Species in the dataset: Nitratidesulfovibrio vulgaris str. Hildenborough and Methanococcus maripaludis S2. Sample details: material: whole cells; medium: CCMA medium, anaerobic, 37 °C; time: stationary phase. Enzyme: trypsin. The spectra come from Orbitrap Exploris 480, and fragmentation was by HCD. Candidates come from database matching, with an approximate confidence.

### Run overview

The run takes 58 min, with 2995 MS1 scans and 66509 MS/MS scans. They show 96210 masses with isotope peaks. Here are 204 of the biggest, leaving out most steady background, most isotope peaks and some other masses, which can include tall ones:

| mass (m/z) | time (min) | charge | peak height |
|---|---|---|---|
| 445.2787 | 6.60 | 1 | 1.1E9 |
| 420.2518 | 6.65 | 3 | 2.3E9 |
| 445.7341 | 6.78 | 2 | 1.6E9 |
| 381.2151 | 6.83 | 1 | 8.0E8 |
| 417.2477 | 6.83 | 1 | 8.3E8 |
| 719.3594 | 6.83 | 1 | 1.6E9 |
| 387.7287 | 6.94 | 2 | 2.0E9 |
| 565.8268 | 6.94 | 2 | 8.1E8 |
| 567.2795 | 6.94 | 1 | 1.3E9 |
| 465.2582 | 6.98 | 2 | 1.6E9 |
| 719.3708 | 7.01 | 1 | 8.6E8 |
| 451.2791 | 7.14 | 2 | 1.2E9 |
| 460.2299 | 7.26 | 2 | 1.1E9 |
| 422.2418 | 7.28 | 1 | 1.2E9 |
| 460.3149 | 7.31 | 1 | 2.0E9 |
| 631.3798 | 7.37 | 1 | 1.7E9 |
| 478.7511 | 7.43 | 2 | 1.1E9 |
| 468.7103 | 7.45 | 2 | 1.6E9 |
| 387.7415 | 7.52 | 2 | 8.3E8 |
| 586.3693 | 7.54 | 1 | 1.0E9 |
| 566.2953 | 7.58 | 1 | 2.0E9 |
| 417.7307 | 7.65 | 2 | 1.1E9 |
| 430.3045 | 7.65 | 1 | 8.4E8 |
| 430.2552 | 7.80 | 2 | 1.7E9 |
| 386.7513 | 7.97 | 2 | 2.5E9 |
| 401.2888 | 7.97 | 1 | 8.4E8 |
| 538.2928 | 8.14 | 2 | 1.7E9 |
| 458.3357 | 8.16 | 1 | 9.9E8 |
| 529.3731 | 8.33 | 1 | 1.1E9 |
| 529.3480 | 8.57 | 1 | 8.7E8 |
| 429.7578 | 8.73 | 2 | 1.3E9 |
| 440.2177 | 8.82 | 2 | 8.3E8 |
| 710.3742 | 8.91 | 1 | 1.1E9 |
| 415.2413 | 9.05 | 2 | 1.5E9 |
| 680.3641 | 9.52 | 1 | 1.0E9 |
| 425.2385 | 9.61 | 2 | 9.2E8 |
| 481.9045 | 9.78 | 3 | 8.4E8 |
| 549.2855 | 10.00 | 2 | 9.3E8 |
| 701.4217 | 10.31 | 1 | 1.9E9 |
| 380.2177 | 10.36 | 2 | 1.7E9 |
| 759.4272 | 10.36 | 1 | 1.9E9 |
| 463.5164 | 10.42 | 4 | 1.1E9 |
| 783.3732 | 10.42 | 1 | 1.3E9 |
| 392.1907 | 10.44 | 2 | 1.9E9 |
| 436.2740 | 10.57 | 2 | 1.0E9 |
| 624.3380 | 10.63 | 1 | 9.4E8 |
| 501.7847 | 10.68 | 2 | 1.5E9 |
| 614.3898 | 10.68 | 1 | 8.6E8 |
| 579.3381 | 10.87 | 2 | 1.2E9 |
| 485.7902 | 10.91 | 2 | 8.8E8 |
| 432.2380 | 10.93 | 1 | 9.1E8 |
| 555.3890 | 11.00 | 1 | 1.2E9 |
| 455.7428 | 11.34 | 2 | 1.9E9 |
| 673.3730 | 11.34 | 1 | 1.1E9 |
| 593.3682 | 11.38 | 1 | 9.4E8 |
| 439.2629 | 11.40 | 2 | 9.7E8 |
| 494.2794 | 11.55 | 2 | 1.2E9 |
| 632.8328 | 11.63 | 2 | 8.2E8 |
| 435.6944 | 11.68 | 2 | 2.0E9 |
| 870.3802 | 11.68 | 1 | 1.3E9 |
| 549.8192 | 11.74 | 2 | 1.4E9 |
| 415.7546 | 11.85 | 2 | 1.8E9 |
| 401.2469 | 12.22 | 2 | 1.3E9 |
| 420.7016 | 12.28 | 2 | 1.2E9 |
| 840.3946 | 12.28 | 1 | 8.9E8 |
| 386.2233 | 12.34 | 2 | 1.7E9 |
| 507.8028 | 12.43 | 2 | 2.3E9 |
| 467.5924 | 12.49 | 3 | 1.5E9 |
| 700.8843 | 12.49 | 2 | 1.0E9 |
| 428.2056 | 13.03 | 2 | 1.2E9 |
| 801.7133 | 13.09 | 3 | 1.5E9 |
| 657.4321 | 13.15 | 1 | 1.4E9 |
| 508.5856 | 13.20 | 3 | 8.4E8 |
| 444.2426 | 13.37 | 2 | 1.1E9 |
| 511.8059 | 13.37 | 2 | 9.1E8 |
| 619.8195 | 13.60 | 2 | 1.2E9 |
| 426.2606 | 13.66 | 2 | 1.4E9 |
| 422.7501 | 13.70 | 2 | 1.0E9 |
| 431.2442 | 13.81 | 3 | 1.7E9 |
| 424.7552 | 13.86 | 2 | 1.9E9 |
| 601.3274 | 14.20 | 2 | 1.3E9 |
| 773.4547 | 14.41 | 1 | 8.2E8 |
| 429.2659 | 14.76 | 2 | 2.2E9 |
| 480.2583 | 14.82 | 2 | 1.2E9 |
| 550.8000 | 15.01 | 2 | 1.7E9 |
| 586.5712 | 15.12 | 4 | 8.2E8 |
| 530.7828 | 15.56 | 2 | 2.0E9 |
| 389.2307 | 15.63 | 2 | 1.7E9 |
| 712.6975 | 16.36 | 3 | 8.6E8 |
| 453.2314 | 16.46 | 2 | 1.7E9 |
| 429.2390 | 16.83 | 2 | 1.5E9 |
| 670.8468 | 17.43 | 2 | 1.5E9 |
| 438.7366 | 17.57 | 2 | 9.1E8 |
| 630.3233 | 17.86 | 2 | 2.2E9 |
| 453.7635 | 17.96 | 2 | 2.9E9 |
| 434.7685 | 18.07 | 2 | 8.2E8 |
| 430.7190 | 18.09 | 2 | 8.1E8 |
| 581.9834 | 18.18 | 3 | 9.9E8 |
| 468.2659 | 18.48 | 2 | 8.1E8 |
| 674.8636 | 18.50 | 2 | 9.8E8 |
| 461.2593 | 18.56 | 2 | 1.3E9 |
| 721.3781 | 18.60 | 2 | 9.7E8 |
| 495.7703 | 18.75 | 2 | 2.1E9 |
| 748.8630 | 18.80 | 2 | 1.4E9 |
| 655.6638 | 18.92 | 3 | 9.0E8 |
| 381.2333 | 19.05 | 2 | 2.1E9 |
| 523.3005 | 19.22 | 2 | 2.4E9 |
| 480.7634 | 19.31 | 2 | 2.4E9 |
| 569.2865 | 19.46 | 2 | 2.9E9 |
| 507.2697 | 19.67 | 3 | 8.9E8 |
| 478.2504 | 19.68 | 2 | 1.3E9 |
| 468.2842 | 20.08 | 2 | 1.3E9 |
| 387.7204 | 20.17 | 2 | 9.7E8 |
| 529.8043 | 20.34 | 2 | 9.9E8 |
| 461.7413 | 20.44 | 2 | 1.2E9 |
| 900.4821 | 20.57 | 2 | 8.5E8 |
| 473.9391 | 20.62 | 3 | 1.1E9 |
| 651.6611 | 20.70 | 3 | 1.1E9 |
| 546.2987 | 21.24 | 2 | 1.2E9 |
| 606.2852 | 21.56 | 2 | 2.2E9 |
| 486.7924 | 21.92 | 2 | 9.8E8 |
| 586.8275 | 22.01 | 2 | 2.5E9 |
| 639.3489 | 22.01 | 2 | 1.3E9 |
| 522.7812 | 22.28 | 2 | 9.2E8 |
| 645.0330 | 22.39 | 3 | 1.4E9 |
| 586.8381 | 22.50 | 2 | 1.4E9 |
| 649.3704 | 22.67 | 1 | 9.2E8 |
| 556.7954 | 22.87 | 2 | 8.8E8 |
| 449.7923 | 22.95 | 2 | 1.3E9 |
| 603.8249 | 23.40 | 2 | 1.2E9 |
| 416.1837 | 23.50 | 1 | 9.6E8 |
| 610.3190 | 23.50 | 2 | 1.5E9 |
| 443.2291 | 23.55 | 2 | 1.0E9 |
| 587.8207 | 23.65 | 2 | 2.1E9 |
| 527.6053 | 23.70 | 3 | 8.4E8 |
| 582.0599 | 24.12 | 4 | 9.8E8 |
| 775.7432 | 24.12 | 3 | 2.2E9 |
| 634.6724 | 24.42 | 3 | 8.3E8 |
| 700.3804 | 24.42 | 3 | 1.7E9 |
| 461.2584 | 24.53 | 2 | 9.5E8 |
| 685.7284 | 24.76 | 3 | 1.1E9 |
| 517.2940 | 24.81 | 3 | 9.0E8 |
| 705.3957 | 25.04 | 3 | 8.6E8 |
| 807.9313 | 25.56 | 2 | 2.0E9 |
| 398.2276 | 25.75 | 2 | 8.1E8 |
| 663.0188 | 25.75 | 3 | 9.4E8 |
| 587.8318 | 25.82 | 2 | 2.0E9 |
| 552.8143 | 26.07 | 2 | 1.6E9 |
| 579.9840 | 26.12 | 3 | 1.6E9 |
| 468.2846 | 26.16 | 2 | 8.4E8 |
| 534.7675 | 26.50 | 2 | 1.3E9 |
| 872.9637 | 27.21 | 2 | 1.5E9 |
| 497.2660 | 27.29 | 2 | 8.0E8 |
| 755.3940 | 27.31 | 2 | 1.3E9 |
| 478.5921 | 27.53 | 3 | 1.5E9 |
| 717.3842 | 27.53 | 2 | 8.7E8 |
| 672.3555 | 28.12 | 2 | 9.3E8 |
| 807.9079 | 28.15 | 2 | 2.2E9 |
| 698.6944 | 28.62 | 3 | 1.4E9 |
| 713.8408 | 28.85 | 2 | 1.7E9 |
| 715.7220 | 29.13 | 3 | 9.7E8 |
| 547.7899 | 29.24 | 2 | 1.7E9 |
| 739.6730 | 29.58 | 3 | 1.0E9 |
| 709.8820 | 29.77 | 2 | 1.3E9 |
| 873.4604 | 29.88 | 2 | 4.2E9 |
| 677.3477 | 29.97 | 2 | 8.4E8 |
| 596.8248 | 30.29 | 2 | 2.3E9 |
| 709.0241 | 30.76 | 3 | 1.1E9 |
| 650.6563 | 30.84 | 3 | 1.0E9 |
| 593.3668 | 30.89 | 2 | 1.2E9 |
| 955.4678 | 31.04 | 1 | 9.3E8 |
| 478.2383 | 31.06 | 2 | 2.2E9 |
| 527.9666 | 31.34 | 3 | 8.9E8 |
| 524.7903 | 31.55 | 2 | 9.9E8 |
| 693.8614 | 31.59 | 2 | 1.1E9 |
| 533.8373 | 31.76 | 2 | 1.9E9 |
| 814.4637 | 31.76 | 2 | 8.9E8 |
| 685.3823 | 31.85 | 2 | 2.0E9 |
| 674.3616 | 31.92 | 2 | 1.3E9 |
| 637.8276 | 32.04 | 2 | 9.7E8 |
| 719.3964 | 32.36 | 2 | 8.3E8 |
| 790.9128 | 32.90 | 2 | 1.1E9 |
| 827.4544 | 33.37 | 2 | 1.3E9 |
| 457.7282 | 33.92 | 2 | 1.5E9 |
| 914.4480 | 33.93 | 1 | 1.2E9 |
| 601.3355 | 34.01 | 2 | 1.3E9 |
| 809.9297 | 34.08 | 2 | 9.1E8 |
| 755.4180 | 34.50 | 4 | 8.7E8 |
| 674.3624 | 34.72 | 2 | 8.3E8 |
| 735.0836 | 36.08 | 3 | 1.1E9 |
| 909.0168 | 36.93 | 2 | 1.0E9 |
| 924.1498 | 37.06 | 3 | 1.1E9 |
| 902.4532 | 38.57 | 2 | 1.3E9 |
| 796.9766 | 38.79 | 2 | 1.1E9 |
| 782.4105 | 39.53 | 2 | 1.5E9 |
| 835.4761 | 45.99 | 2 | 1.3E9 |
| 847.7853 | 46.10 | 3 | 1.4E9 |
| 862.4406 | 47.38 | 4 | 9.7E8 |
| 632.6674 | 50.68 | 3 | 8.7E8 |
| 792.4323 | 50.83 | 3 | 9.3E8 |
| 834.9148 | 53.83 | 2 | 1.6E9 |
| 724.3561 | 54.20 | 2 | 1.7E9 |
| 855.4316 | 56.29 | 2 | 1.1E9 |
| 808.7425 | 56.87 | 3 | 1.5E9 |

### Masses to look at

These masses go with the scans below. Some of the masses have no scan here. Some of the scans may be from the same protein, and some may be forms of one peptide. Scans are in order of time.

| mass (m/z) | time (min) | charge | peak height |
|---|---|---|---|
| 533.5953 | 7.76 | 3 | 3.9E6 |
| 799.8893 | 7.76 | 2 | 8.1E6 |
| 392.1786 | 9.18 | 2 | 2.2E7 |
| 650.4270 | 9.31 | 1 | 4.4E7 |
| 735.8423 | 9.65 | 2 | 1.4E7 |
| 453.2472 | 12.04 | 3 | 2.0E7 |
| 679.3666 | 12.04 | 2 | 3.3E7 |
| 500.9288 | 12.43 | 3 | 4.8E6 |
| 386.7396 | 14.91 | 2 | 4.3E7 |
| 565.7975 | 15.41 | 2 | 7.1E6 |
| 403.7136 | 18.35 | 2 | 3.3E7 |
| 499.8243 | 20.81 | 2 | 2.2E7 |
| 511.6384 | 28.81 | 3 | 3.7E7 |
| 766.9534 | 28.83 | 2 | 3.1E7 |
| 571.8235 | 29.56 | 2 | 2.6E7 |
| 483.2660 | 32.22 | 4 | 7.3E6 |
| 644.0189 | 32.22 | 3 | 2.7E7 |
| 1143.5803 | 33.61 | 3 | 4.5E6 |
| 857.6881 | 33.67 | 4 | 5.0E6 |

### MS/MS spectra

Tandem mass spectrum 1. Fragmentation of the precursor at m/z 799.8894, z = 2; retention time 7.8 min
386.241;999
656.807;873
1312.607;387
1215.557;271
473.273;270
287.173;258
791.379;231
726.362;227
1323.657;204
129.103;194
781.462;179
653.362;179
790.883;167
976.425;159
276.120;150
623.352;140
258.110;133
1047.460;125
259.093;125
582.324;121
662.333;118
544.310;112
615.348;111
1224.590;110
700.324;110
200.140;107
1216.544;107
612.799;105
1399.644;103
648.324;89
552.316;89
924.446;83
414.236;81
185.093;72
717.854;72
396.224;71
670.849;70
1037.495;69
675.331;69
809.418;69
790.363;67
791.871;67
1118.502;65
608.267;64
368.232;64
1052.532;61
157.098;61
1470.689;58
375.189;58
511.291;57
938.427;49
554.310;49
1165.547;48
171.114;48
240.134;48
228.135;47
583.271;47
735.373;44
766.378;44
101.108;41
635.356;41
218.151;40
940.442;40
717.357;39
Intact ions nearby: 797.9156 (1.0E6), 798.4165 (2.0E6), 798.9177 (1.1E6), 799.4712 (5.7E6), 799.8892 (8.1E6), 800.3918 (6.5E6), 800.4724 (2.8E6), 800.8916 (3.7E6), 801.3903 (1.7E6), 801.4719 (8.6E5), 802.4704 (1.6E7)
Candidate: KASPPAAGEDKGDVQE, probability 99%
Peak labels: 656.81 y13(2+); 1312.61 y13; 1215.56 y12; 287.17 b3; 791.38 precursor-NH3(2+); 726.36 b15(2+); 1323.66 b14; 790.88 precursor-H2O(2+); 976.43 y9; 276.12 y2; 623.35 b7; 258.11 y2-H2O; 1047.46 y10; 259.09 y2-NH3; 662.33 b14(2+); 1224.59 b13; 700.32 y14(2+); 200.14 b2; 612.80 b13(2+); 1399.64 y14; 552.32 b6; 924.45 b10; 185.09 int(SP); 717.85 b15-NH3(2+); 675.33 y6; 809.42 b9; 790.36 y7; 1118.50 y11; 1052.53 b11; 157.10 int(SP-CO); 1470.69 y15; 375.19 y3; 240.13 int(PAA); 228.14 int(VQ); 101.11 a1; 717.36 b15-H2O(2+)

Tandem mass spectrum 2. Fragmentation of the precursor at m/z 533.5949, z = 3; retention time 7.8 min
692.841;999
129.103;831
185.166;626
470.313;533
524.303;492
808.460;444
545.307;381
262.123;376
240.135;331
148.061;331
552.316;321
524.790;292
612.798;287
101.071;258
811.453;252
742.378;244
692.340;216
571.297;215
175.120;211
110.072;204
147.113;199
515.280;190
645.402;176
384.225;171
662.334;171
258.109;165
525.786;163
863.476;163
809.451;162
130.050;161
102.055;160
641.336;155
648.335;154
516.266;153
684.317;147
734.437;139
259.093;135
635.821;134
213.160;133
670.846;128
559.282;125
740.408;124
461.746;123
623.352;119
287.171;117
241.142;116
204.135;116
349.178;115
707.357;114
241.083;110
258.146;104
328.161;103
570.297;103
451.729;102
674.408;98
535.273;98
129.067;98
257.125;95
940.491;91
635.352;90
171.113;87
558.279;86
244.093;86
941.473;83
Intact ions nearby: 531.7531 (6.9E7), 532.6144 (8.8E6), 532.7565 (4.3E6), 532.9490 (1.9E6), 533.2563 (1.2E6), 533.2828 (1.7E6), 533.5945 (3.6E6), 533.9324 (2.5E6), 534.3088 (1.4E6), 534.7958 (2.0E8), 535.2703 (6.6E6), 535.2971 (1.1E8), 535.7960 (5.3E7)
Same neutral mass as scan 1, in a different charge state and at about the same time. The peaks in common include that scan's b3, b6, b7, b13(2+) and b14(2+).
Candidate: KASPPAAGEDKGDVQE, probability 99%
Peak labels: 148.06 y1; 552.32 b6; 612.80 b13(2+); 101.07 imm(Q); 384.23 b4; 662.33 b14(2+); 258.11 y2-H2O; 130.05 y1-H2O; 102.06 imm(E); 259.09 y2-NH3; 623.35 b7; 287.17 b3; 241.14 b5(2+)

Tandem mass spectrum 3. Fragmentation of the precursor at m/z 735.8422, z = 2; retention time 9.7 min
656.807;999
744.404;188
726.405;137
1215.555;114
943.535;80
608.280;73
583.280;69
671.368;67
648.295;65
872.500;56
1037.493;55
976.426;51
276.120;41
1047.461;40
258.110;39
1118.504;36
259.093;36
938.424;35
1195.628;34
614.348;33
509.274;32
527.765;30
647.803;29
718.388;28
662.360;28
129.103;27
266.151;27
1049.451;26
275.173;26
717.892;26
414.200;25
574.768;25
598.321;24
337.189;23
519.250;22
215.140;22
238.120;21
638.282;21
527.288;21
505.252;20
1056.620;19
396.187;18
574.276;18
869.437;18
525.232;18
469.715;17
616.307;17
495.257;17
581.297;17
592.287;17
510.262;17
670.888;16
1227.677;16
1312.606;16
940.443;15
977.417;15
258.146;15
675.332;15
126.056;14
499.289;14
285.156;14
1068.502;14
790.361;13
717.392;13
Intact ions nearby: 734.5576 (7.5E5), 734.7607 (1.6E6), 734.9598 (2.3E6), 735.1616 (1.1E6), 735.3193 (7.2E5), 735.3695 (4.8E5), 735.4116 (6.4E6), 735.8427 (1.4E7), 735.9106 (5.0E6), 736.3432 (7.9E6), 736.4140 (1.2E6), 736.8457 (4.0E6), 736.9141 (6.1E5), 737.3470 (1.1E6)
Compared with scan 1, this peptide measures about 128.09 Da lighter. Recurring here: that scan's y6, y7, y9, y10, y11, y12, y13 and y13(2+). Shifted by that mass: that scan's b7 to 495.26 (b6 here).
Candidate: ASPPAAGEDKGDVQE, probability 99%
Peak labels: 656.81 y13(2+); 1215.56 y12; 608.28 y12(2+); 648.30 y13-NH3(2+); 976.43 y9; 276.12 y2; 1047.46 y10; 258.11 y2-H2O; 1118.50 y11; 259.09 y2-NH3; 647.80 y13-H2O(2+); 266.15 int(PPA); 337.19 int(PPAA); 238.12 b3-H2O; 495.26 b6; 1312.61 y13; 675.33 y6; 790.36 y7
Apparently also in the isolation window: ELGNLAKPTRDQK (2+, m/z 735.41): 275.17 y2; 414.20 b4; 527.29 b5; 598.32 b6; 744.40 y6; 872.50 y7; 943.54 y8; 1056.62 y9; 1227.68 y11

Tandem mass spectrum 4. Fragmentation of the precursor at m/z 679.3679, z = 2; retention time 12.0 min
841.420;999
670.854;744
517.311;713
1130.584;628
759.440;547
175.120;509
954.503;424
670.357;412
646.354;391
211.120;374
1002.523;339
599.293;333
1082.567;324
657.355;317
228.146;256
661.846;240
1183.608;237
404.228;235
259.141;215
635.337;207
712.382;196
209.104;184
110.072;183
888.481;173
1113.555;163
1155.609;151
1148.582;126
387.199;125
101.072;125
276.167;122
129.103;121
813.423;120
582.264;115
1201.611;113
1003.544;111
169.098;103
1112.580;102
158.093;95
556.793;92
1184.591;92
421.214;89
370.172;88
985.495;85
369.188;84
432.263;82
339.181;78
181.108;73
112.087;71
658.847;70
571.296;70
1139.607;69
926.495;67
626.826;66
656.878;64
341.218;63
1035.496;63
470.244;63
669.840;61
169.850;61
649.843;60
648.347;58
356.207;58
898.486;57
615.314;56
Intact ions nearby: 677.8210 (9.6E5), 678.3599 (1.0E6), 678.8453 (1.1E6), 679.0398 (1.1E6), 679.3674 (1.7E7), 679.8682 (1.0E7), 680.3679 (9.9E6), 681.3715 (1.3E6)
Candidate: ARQNEIEIQTR, probability 99%
Peak labels: 841.42 b7; 670.85 precursor-NH3(2+); 517.31 y4; 1130.58 y9; 759.44 y6; 175.12 y1; 954.50 b8; 670.36 precursor-H2O(2+); 646.35 y5; 211.12 b2-NH3; 1002.52 y8; 599.29 b5; 1082.57 b9; 228.15 b2; 1183.61 b10; 404.23 y3; 259.14 y2-NH3; 635.34 y10-NH3(2+); 712.38 b6; 888.48 y7; 1113.56 y9-NH3; 1155.61 a10; 387.20 y3-NH3; 101.07 imm(Q); 276.17 y2; 813.42 a7; 582.26 b5-NH3; 1112.58 y9-H2O; 158.09 y1-NH3; 556.79 y9-H2O(2+); 421.21 b7(2+); 985.50 y8-NH3; 339.18 b3-NH3; 112.09 imm(R-NH3); 571.30 a5; 470.24 b4; 356.21 b3

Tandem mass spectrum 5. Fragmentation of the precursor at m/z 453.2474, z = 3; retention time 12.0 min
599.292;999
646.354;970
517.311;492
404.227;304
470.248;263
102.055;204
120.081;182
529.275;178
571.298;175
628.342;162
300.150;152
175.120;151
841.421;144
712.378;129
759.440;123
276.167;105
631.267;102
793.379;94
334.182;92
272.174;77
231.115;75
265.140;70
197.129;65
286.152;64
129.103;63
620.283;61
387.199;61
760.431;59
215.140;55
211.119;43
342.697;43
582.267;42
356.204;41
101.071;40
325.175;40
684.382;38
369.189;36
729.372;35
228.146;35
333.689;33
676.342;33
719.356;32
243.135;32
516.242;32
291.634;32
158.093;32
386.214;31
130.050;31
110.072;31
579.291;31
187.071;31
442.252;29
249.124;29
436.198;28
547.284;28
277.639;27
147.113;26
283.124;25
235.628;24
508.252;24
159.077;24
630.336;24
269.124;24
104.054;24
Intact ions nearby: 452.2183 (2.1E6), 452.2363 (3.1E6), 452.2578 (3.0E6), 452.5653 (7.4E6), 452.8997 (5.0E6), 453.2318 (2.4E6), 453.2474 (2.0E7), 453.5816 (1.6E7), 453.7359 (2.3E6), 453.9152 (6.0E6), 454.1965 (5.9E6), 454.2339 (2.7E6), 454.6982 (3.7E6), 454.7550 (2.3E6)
The same neutral mass as scan 4, in a different charge state and at about the same time. The peaks in common include scan 4's b6, b7, y1, y2, y3, y4, y5 and y6.
Candidate: ARQNEIEIQTR, probability 99%
Peak labels: 599.29 b5; 646.35 y5; 517.31 y4; 404.23 y3; 470.25 b4; 102.06 imm(E); 571.30 a5; 628.34 y5-H2O; 300.15 b5(2+); 175.12 y1; 841.42 b7; 712.38 b6; 759.44 y6; 276.17 y2; 387.20 y3-NH3; 215.14 int(EI-CO); 211.12 b2-NH3; 582.27 b5-NH3; 356.20 b3; 101.07 imm(Q); 684.38 a6; 228.15 b2; 243.14 int(EI); 291.63 b5-NH3(2+); 158.09 y1-NH3; 386.21 y3-H2O; 442.25 a4; 235.63 b4(2+)

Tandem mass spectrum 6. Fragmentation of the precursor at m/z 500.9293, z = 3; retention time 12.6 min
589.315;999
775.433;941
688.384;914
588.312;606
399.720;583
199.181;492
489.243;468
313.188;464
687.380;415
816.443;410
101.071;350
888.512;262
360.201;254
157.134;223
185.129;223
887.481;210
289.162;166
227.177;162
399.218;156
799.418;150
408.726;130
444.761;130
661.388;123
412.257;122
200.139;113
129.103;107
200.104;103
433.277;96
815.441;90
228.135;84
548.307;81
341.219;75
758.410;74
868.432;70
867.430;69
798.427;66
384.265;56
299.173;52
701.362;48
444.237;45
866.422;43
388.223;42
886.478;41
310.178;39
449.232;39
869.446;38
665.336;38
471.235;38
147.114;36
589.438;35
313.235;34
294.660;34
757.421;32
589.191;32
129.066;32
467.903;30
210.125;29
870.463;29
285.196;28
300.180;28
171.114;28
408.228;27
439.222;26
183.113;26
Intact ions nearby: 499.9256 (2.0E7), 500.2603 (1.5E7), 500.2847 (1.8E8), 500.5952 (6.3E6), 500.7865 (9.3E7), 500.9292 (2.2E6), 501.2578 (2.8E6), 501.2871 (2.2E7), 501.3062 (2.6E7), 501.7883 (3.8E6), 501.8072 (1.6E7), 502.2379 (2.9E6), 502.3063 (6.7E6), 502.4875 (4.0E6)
Candidate: unknown
A peptide near this m/z would explain some peaks: LAQVVEAGGR (2+, m/z 500.29): 185.13 b2; 289.16 y3; 313.19 b3; 360.20 y4; 412.26 b4; 489.24 y5; 588.31 y6; 687.38 y7; 815.44 y8; 886.48 y9

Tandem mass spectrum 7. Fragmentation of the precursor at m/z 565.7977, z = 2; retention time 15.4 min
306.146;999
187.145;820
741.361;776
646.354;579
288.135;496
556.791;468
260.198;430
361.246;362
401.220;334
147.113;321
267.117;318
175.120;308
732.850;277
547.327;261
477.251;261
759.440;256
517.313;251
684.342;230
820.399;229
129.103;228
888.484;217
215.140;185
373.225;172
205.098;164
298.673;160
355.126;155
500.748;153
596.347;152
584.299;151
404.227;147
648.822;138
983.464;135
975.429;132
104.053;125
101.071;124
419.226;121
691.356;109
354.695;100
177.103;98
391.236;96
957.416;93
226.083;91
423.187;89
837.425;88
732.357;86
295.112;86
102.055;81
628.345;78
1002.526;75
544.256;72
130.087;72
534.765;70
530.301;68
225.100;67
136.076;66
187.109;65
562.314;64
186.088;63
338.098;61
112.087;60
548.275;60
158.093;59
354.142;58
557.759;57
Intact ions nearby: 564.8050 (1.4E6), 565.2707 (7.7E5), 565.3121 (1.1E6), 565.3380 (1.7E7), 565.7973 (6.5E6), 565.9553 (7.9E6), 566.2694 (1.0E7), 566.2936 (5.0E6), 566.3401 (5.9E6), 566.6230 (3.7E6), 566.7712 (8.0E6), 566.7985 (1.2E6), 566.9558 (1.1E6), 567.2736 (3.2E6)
Compared with scan 5, this peptide measures about 227.14 Da lighter. The peaks in common include scan 5's y1, y3, y4, y5 and y6.
Candidate: QNEIEIQTR, probability 99%
Peak labels: 646.35 y5; 556.79 precursor-H2O(2+); 175.12 y1; 759.44 y6; 517.31 y4; 888.48 y7; 355.13 b3-NH3; 404.23 y3; 101.07 a1; 226.08 b2-NH3; 102.06 imm(E); 628.35 y5-H2O; 1002.53 y8; 225.10 b2-H2O; 112.09 imm(R-NH3); 158.09 y1-NH3; 354.14 b3-H2O

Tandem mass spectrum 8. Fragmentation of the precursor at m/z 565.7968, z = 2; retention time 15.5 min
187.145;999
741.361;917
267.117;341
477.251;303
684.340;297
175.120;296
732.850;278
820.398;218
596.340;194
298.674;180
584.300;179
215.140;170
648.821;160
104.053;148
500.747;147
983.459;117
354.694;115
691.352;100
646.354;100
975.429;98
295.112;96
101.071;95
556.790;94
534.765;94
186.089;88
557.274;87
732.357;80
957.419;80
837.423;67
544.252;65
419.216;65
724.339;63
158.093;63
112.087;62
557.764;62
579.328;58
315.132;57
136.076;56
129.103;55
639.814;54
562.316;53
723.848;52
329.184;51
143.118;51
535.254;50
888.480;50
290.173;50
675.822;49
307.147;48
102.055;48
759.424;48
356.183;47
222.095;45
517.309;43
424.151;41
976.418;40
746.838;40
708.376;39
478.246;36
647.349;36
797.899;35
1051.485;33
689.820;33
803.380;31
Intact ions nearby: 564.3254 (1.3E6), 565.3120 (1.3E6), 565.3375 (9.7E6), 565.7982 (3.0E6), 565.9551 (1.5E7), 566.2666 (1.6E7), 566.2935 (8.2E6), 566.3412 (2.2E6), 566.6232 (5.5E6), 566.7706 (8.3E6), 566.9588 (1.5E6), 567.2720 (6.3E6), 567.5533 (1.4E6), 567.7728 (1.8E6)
The same precursor as scan 7 and at about the same time. Shared peaks include scan 7's y1, y4, y5 and y7.
Candidate: QNEIEIQTR, probability 90%
Peak labels: 175.12 y1; 646.35 y5; 101.07 a1; 556.79 precursor-H2O(2+); 557.27 precursor-NH3(2+); 837.42 b7-H2O; 158.09 y1-NH3; 112.09 imm(R-NH3); 888.48 y7; 102.06 imm(E); 517.31 y4

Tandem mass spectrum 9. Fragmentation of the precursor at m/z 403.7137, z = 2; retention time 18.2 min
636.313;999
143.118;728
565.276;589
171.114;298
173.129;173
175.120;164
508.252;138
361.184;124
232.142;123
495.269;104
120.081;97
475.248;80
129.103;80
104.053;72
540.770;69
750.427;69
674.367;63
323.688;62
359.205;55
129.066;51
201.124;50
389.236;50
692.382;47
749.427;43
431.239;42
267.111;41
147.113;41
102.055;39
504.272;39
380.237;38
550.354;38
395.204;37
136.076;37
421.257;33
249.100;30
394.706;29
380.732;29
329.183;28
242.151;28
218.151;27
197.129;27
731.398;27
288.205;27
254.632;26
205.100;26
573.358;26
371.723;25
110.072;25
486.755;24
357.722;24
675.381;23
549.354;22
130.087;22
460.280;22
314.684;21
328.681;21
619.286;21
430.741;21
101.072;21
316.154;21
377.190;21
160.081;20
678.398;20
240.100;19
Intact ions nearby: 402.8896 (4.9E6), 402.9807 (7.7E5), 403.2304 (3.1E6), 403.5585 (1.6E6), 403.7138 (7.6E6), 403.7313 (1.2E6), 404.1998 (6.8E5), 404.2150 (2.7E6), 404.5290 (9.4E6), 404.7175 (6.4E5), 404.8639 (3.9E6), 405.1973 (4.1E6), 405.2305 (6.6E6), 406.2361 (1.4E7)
Candidate: GLAGFEGR, probability 99%
Peak labels: 636.31 y6; 143.12 a2; 565.28 y5; 171.11 b2; 175.12 y1; 508.25 y4; 361.18 y3; 232.14 y2; 120.08 imm(F); 129.07 int(AG); 102.06 imm(E); 395.20 precursor-NH3(2+); 394.71 precursor-H2O(2+); 242.15 b3; 254.63 y4(2+); 205.10 int(GF); 619.29 y6-NH3; 101.07 int(AG-CO)

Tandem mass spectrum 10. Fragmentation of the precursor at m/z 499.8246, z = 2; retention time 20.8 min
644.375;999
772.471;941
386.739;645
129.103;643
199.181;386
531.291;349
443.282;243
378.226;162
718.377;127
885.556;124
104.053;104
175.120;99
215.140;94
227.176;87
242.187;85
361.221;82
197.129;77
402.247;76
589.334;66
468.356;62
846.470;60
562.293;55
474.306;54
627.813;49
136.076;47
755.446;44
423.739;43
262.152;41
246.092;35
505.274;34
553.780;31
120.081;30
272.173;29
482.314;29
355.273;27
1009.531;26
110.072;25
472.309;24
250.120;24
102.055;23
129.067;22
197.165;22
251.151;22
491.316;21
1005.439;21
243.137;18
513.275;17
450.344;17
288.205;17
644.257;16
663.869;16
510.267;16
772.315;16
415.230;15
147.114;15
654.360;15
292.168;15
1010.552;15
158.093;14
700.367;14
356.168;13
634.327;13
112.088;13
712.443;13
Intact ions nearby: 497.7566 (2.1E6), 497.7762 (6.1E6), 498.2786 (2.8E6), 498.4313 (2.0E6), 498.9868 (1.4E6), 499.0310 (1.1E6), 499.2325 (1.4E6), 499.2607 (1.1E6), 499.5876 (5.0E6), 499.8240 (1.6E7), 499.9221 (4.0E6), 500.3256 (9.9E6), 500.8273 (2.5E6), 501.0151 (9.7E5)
Candidate: LLKLENIR, probability 99%
Peak labels: 644.38 y5; 772.47 y6; 386.74 y6(2+); 199.18 a2; 531.29 y4; 443.28 y7(2+); 378.23 y6-NH3(2+); 885.56 y7; 175.12 y1; 227.18 b2; 242.19 int(LK); 402.25 y3; 468.36 b4; 755.45 y6-NH3; 355.27 b3; 102.06 imm(E); 513.28 y4-H2O; 450.34 b4-H2O; 288.21 y2; 158.09 y1-NH3; 112.09 imm(R-NH3)
Apparently also in the isolation window: EIMNYKEDIVSR (3+, m/z 499.59): 243.14 b2; 262.15 y2; 361.22 y3; 474.31 y4; 589.33 y5; 718.38 y6; 846.47 y7; 1009.53 y8

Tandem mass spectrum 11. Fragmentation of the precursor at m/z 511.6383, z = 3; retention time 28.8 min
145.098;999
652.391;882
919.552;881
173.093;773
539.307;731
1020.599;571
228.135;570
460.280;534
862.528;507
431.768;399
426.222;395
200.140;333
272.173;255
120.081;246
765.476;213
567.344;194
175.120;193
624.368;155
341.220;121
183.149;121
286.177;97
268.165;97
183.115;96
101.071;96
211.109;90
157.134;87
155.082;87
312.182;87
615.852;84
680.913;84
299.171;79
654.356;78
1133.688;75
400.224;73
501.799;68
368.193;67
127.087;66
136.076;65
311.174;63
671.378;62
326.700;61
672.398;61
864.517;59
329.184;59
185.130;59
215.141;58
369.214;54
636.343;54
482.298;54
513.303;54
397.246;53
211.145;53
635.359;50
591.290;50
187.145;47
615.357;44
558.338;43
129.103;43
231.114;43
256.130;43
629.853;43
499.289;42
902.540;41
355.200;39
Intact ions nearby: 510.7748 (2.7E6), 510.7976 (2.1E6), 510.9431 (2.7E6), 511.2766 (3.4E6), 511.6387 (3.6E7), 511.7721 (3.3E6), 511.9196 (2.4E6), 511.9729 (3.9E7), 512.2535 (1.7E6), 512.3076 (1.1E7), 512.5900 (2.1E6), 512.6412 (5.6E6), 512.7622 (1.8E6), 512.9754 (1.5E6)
Candidate: TALNLTGPILINHR, probability 99%
Peak labels: 145.10 a2; 652.39 y5; 919.55 y8; 173.09 b2; 539.31 y4; 1020.60 y9; 228.14 int(LN); 460.28 y8(2+); 862.53 y7; 431.77 y7(2+); 426.22 y3; 200.14 int(LN-CO); 765.48 y6; 567.34 y10(2+); 175.12 y1; 624.37 y11(2+); 341.22 int(LNL); 183.15 int(PI-CO); 286.18 b3; 268.17 b3-H2O; 157.13 int(AL-CO); 155.08 b2-H2O; 312.18 y2; 615.85 y11-NH3(2+); 680.91 y12(2+); 299.17 int(ALN); 1133.69 y10; 400.22 b4; 501.80 y9-H2O(2+); 311.17 int(NLT-H2O); 671.38 b7; 326.70 y5(2+); 672.40 y12-NH3(2+); 329.18 int(NLT); 185.13 int(AL); 215.14 int(LT); 369.21 int(LTGP); 513.30 b5; 211.15 int(PI); 635.36 y5-NH3; 187.15 int(LT-CO); 615.36 y11-H2O(2+); 558.34 y10-H2O(2+); 256.13 int(TGP)

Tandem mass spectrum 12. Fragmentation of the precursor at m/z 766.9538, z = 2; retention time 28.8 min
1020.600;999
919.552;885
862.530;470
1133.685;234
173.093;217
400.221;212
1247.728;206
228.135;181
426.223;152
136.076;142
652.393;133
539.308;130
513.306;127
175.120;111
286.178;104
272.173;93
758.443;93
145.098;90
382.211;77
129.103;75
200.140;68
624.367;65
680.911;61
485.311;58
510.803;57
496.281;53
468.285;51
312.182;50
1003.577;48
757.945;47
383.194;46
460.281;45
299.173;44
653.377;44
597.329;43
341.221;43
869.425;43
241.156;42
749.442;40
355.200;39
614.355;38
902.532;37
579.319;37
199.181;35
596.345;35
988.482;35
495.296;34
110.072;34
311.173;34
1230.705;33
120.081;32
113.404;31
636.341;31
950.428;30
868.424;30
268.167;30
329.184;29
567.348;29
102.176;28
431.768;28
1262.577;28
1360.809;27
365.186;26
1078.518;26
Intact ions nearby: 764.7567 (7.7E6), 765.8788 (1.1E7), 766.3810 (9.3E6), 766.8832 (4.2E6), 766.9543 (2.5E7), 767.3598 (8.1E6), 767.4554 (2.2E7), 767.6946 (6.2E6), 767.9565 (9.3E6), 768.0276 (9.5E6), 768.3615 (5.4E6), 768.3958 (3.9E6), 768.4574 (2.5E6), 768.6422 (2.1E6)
The same neutral mass as scan 11, at another charge and at about the same time. Shared peaks include scan 11's y7(2+), y8, y8(2+), y9, y10, y10(2+), y11(2+) and y12(2+).
Candidate: TALNLTGPILINHR, probability 99%
Peak labels: 1020.60 y9; 919.55 y8; 862.53 y7; 1133.69 y10; 173.09 b2; 400.22 b4; 1247.73 y11; 228.14 int(LN); 426.22 y3; 652.39 y5; 539.31 y4; 513.31 b5; 175.12 y1; 286.18 b3; 758.44 precursor-NH3(2+); 145.10 a2; 382.21 b4-H2O; 200.14 int(LN-CO); 624.37 y11(2+); 680.91 y12(2+); 485.31 a5; 510.80 y9(2+); 496.28 b5-NH3; 312.18 y2; 1003.58 y9-NH3; 757.95 precursor-H2O(2+); 383.19 b4-NH3; 460.28 y8(2+); 299.17 int(ALN); 597.33 b6-NH3; 341.22 int(LNL); 614.36 b6; 902.53 y8-NH3; 596.35 b6-H2O; 495.30 b5-H2O; 110.07 imm(H); 311.17 int(NLT-H2O); 1230.71 y11-NH3; 268.17 b3-H2O; 329.18 int(NLT); 567.35 y10(2+); 431.77 y7(2+); 1360.81 y12

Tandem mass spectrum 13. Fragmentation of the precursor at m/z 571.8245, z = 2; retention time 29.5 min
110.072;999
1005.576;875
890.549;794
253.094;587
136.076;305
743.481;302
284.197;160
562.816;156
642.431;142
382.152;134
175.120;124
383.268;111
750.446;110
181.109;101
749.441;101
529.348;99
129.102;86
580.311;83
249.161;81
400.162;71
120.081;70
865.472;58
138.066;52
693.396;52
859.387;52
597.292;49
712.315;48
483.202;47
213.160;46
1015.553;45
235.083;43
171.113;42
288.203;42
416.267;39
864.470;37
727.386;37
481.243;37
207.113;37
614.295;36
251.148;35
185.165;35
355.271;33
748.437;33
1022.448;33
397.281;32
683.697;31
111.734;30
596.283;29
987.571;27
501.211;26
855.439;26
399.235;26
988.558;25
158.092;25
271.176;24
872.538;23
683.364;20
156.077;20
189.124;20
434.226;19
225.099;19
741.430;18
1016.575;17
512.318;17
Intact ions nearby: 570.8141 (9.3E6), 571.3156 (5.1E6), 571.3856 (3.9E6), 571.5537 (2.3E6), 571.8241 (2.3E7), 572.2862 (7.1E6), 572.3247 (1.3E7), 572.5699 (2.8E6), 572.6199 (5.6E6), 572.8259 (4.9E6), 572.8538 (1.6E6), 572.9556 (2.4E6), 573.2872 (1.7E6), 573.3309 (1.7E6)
Candidate: HDFTLLQLR, probability 99%
Peak labels: 110.07 imm(H); 1005.58 y8; 890.55 y7; 253.09 b2; 743.48 y6; 562.82 precursor-H2O(2+); 642.43 y5; 382.15 b3-H2O; 175.12 y1; 529.35 y4; 400.16 b3; 120.08 imm(F); 483.20 b4-H2O; 235.08 b2-H2O; 288.20 y2; 416.27 y3; 727.39 b6; 614.30 b5; 596.28 b5-H2O; 987.57 y8-H2O; 501.21 b4; 855.44 b7; 399.24 y3-NH3; 988.56 y8-NH3; 158.09 y1-NH3; 271.18 y2-NH3; 872.54 y7-H2O; 225.10 a2; 512.32 y4-NH3
Apparently also in the isolation window: HLTEVLYFDYGTEK (3+, m/z 572.29): 434.23 y4; 481.24 b4; 580.31 b5; 597.29 y5; 693.40 b6; 712.32 y6; 859.39 y7; 1022.45 y8

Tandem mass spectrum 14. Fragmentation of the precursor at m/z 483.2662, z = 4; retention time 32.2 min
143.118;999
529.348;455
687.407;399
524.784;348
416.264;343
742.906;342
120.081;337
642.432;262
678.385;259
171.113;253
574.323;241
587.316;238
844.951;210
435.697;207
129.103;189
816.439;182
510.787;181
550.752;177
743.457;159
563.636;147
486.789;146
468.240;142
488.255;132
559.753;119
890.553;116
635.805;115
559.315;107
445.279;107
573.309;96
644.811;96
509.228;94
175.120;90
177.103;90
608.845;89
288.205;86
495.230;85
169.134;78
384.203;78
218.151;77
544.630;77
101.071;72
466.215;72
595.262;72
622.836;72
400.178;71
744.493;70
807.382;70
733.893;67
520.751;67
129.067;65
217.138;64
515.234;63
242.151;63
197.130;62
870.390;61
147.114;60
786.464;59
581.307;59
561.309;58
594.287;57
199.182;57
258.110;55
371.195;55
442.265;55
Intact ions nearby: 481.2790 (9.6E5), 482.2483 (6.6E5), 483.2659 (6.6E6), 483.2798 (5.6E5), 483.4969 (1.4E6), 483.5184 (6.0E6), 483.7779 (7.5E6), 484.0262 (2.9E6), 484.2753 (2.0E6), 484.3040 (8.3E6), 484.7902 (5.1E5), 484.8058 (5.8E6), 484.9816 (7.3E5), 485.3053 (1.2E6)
Against scan 13, the neutral mass is about 787.40 Da heavier. Recurring here: that scan's y1, y2, y3, y4, y5 and y7.
Candidate: GLAGFEGRHDFTLLQLR, probability 99%
Peak labels: 143.12 a2; 529.35 y4; 416.26 y3; 742.91 y12(2+); 120.08 imm(F); 642.43 y5; 678.39 y11(2+); 171.11 b2; 587.32 y15(3+); 844.95 y14(2+); 816.44 y13(2+); 563.64 y14(3+); 890.55 y7; 635.81 b12-H2O(2+); 644.81 b12(2+); 175.12 y1; 288.21 y2; 544.63 y13(3+); 101.07 imm(Q); 466.22 int(GRHD); 733.89 y12-H2O(2+); 520.75 b10(2+); 129.07 int(AG); 242.15 b3; 594.29 b11(2+)
Apparently also in the isolation window: KISTMKDMLPVLEQVAK (4+, m/z 483.53): 147.11 y1; 218.15 y2; 445.28 y4; 561.31 b5; 574.32 y5; 687.41 y6

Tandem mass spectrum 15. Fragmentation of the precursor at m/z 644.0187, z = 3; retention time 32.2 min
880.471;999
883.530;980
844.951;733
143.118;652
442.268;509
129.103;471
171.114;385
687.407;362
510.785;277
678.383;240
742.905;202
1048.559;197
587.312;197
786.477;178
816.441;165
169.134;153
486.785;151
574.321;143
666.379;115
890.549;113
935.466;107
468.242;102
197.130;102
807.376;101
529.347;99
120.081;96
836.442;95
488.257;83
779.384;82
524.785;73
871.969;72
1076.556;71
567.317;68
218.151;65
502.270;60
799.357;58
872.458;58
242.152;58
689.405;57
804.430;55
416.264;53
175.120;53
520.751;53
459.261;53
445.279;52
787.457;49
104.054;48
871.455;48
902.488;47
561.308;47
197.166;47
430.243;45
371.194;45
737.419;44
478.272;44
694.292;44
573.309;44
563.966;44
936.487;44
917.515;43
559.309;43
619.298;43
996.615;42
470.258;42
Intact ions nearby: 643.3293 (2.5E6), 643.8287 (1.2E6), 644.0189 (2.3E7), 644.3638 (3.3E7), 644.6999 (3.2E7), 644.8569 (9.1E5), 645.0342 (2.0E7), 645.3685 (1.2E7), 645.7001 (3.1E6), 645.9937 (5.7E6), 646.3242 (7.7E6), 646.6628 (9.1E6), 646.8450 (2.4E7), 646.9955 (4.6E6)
Same neutral mass as scan 14, at another charge and at about the same time. Shared peaks include that scan's y3, y4, y7, y11(2+), y12(2+), y13(2+), y14(2+) and y15(3+).
Candidate: GLAGFEGRHDFTLLQLR, probability 99%
Peak labels: 880.47 y15(2+); 844.95 y14(2+); 143.12 a2; 171.11 b2; 678.38 y11(2+); 742.91 y12(2+); 587.31 y15(3+); 816.44 y13(2+); 890.55 y7; 529.35 y4; 120.08 imm(F); 836.44 y14-NH3(2+); 242.15 b3; 416.26 y3; 175.12 y1; 520.75 b10(2+)
Apparently also in the isolation window: KISTMKDMLPVLEQVAK (3+, m/z 644.37): 218.15 y2; 445.28 y4; 561.31 b5; 574.32 y5; 687.41 y6; 689.41 b6; 786.48 y7; 804.43 b7; 883.53 y8; 996.62 y9; 1048.56 b9

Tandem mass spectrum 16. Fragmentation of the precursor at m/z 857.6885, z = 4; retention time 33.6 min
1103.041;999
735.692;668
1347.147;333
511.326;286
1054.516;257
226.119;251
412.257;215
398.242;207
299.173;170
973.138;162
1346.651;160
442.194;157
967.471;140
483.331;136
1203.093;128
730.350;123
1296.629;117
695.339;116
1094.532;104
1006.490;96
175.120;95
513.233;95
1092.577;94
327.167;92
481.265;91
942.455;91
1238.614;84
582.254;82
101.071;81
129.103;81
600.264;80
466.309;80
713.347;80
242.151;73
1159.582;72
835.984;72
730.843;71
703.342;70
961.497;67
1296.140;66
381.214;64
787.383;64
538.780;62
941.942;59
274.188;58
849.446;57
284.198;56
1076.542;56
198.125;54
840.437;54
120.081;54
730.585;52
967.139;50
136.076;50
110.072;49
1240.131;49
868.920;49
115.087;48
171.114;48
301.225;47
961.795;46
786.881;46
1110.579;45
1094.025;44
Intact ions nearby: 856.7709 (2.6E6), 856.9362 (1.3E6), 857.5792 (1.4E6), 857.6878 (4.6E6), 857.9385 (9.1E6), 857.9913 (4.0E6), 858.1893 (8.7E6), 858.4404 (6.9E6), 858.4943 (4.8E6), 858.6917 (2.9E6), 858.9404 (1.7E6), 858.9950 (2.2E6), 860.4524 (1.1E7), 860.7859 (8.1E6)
Candidate: IGLQVPQTDASLPPQFYLHMDDANGSTTVRR, probability 99%
Peak labels: 1103.04 y19(2+); 735.69 y19(3+); 1347.15 y24(2+)+i; 511.33 b5; 1054.52 y18(2+); 226.12 int(PQ); 412.26 b4; 398.24 int(GLQV); 299.17 int(GLQ); 973.14 y26(3+); 1346.65 y24(2+); 442.19 int(PQTD); 483.33 a5; 1203.09 y21(2+); 730.35 y13(2+); 1094.53 y19-NH3(2+); 175.12 y1; 513.23 int(PQTDA); 1092.58 b11-H2O; 327.17 int(PQT); 481.27 y9(2+); 1238.61 y22(2+); 101.07 imm(Q); 600.26 int(PQTDAS); 242.15 int(LQ); 1159.58 y20(2+); 703.34 y18(3+); 1296.14 y23(2+); 787.38 y14(2+)+i; 538.78 y10(2+); 941.94 y16(2+); 284.20 b3; 1076.54 y10; 198.13 int(PQ-CO); 120.08 imm(F); 136.08 imm(Y); 110.07 imm(H); 171.11 b2; 786.88 y14(2+); 1110.58 b11; 1094.03 y19-H2O(2+)

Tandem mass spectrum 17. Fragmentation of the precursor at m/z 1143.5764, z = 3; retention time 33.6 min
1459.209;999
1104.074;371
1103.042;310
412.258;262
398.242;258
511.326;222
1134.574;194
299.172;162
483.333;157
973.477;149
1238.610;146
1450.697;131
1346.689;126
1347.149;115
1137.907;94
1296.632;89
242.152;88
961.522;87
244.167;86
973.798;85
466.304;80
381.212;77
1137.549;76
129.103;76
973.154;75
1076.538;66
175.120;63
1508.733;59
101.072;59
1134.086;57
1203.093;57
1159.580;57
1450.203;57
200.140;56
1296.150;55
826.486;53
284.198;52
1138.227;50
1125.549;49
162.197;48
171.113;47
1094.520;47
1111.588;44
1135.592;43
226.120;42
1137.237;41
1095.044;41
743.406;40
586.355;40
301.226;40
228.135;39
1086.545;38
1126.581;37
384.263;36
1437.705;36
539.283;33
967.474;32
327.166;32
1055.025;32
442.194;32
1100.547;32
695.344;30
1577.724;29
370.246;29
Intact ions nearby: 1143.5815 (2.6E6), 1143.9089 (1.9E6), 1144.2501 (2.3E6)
Candidate: IGLQVPQTDASLPPQFYLHMDDANGSTTVRR isolated at M+1, probability 90%
Peak labels: 1459.21 y26(2+); 1103.04 y19(2+); 412.26 b4; 398.24 int(GLQV); 511.33 b5; 299.17 int(GLQ); 483.33 a5; 1238.61 y22(2+); 1450.70 y26-NH3(2+); 242.15 int(LQ); 961.52 y9; 175.12 y1; 1508.73 y27(2+); 101.07 imm(Q); 1203.09 y21(2+); 1159.58 y20(2+); 1450.20 y26-H2O(2+); 200.14 int(QV-CO); 284.20 b3; 171.11 b2; 1094.52 y19-NH3(2+); 226.12 int(PQ); 1137.24 precursor-H2O(3+); 228.14 int(QV); 1086.55 y29(3+); 384.26 a4; 327.17 int(PQT); 442.19 int(PQTD)

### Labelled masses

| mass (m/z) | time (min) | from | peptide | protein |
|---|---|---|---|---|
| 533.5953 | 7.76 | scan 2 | KASPPAAGEDKGDVQE | fliW |
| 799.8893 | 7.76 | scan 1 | KASPPAAGEDKGDVQE | fliW |
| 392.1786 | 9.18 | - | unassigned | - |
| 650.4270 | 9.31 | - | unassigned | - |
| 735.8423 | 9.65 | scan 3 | ASPPAAGEDKGDVQE | fliW |
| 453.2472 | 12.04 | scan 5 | ARQNEIEIQTR | fliW |
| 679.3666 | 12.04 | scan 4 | ARQNEIEIQTR | fliW |
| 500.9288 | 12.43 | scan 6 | unassigned | - |
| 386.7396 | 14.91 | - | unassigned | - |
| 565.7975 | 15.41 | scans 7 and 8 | QNEIEIQTR | fliW |
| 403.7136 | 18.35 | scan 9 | GLAGFEGR | fliW |
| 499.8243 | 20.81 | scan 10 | LLKLENIR | fliW |
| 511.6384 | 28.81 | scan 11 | TALNLTGPILINHR | fliW |
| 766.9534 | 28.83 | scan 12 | TALNLTGPILINHR | fliW |
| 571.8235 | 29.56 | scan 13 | HDFTLLQLR | fliW |
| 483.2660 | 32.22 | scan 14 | GLAGFEGRHDFTLLQLR | fliW |
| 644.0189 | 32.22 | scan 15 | GLAGFEGRHDFTLLQLR | fliW |
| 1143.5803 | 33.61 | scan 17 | IGLQVPQTDASLPPQFYLHMDDANGSTTVRR isolated at M+1 | fliW |
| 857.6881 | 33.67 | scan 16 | IGLQVPQTDASLPPQFYLHMDDANGSTTVRR | fliW |

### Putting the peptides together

- Scans 1, 2, 3, 4, 5, 7, 8, 9, 10, 11, 12, 13, 14, 15, 16 and 17: 10 peptides of Flagellar assembly factor FliW (fliW, Q72EP7, Nitratidesulfovibrio vulgaris). These scans cover residues 2-12, 29-45, 86-93, 111-124 and 127-173 of its 173 residues.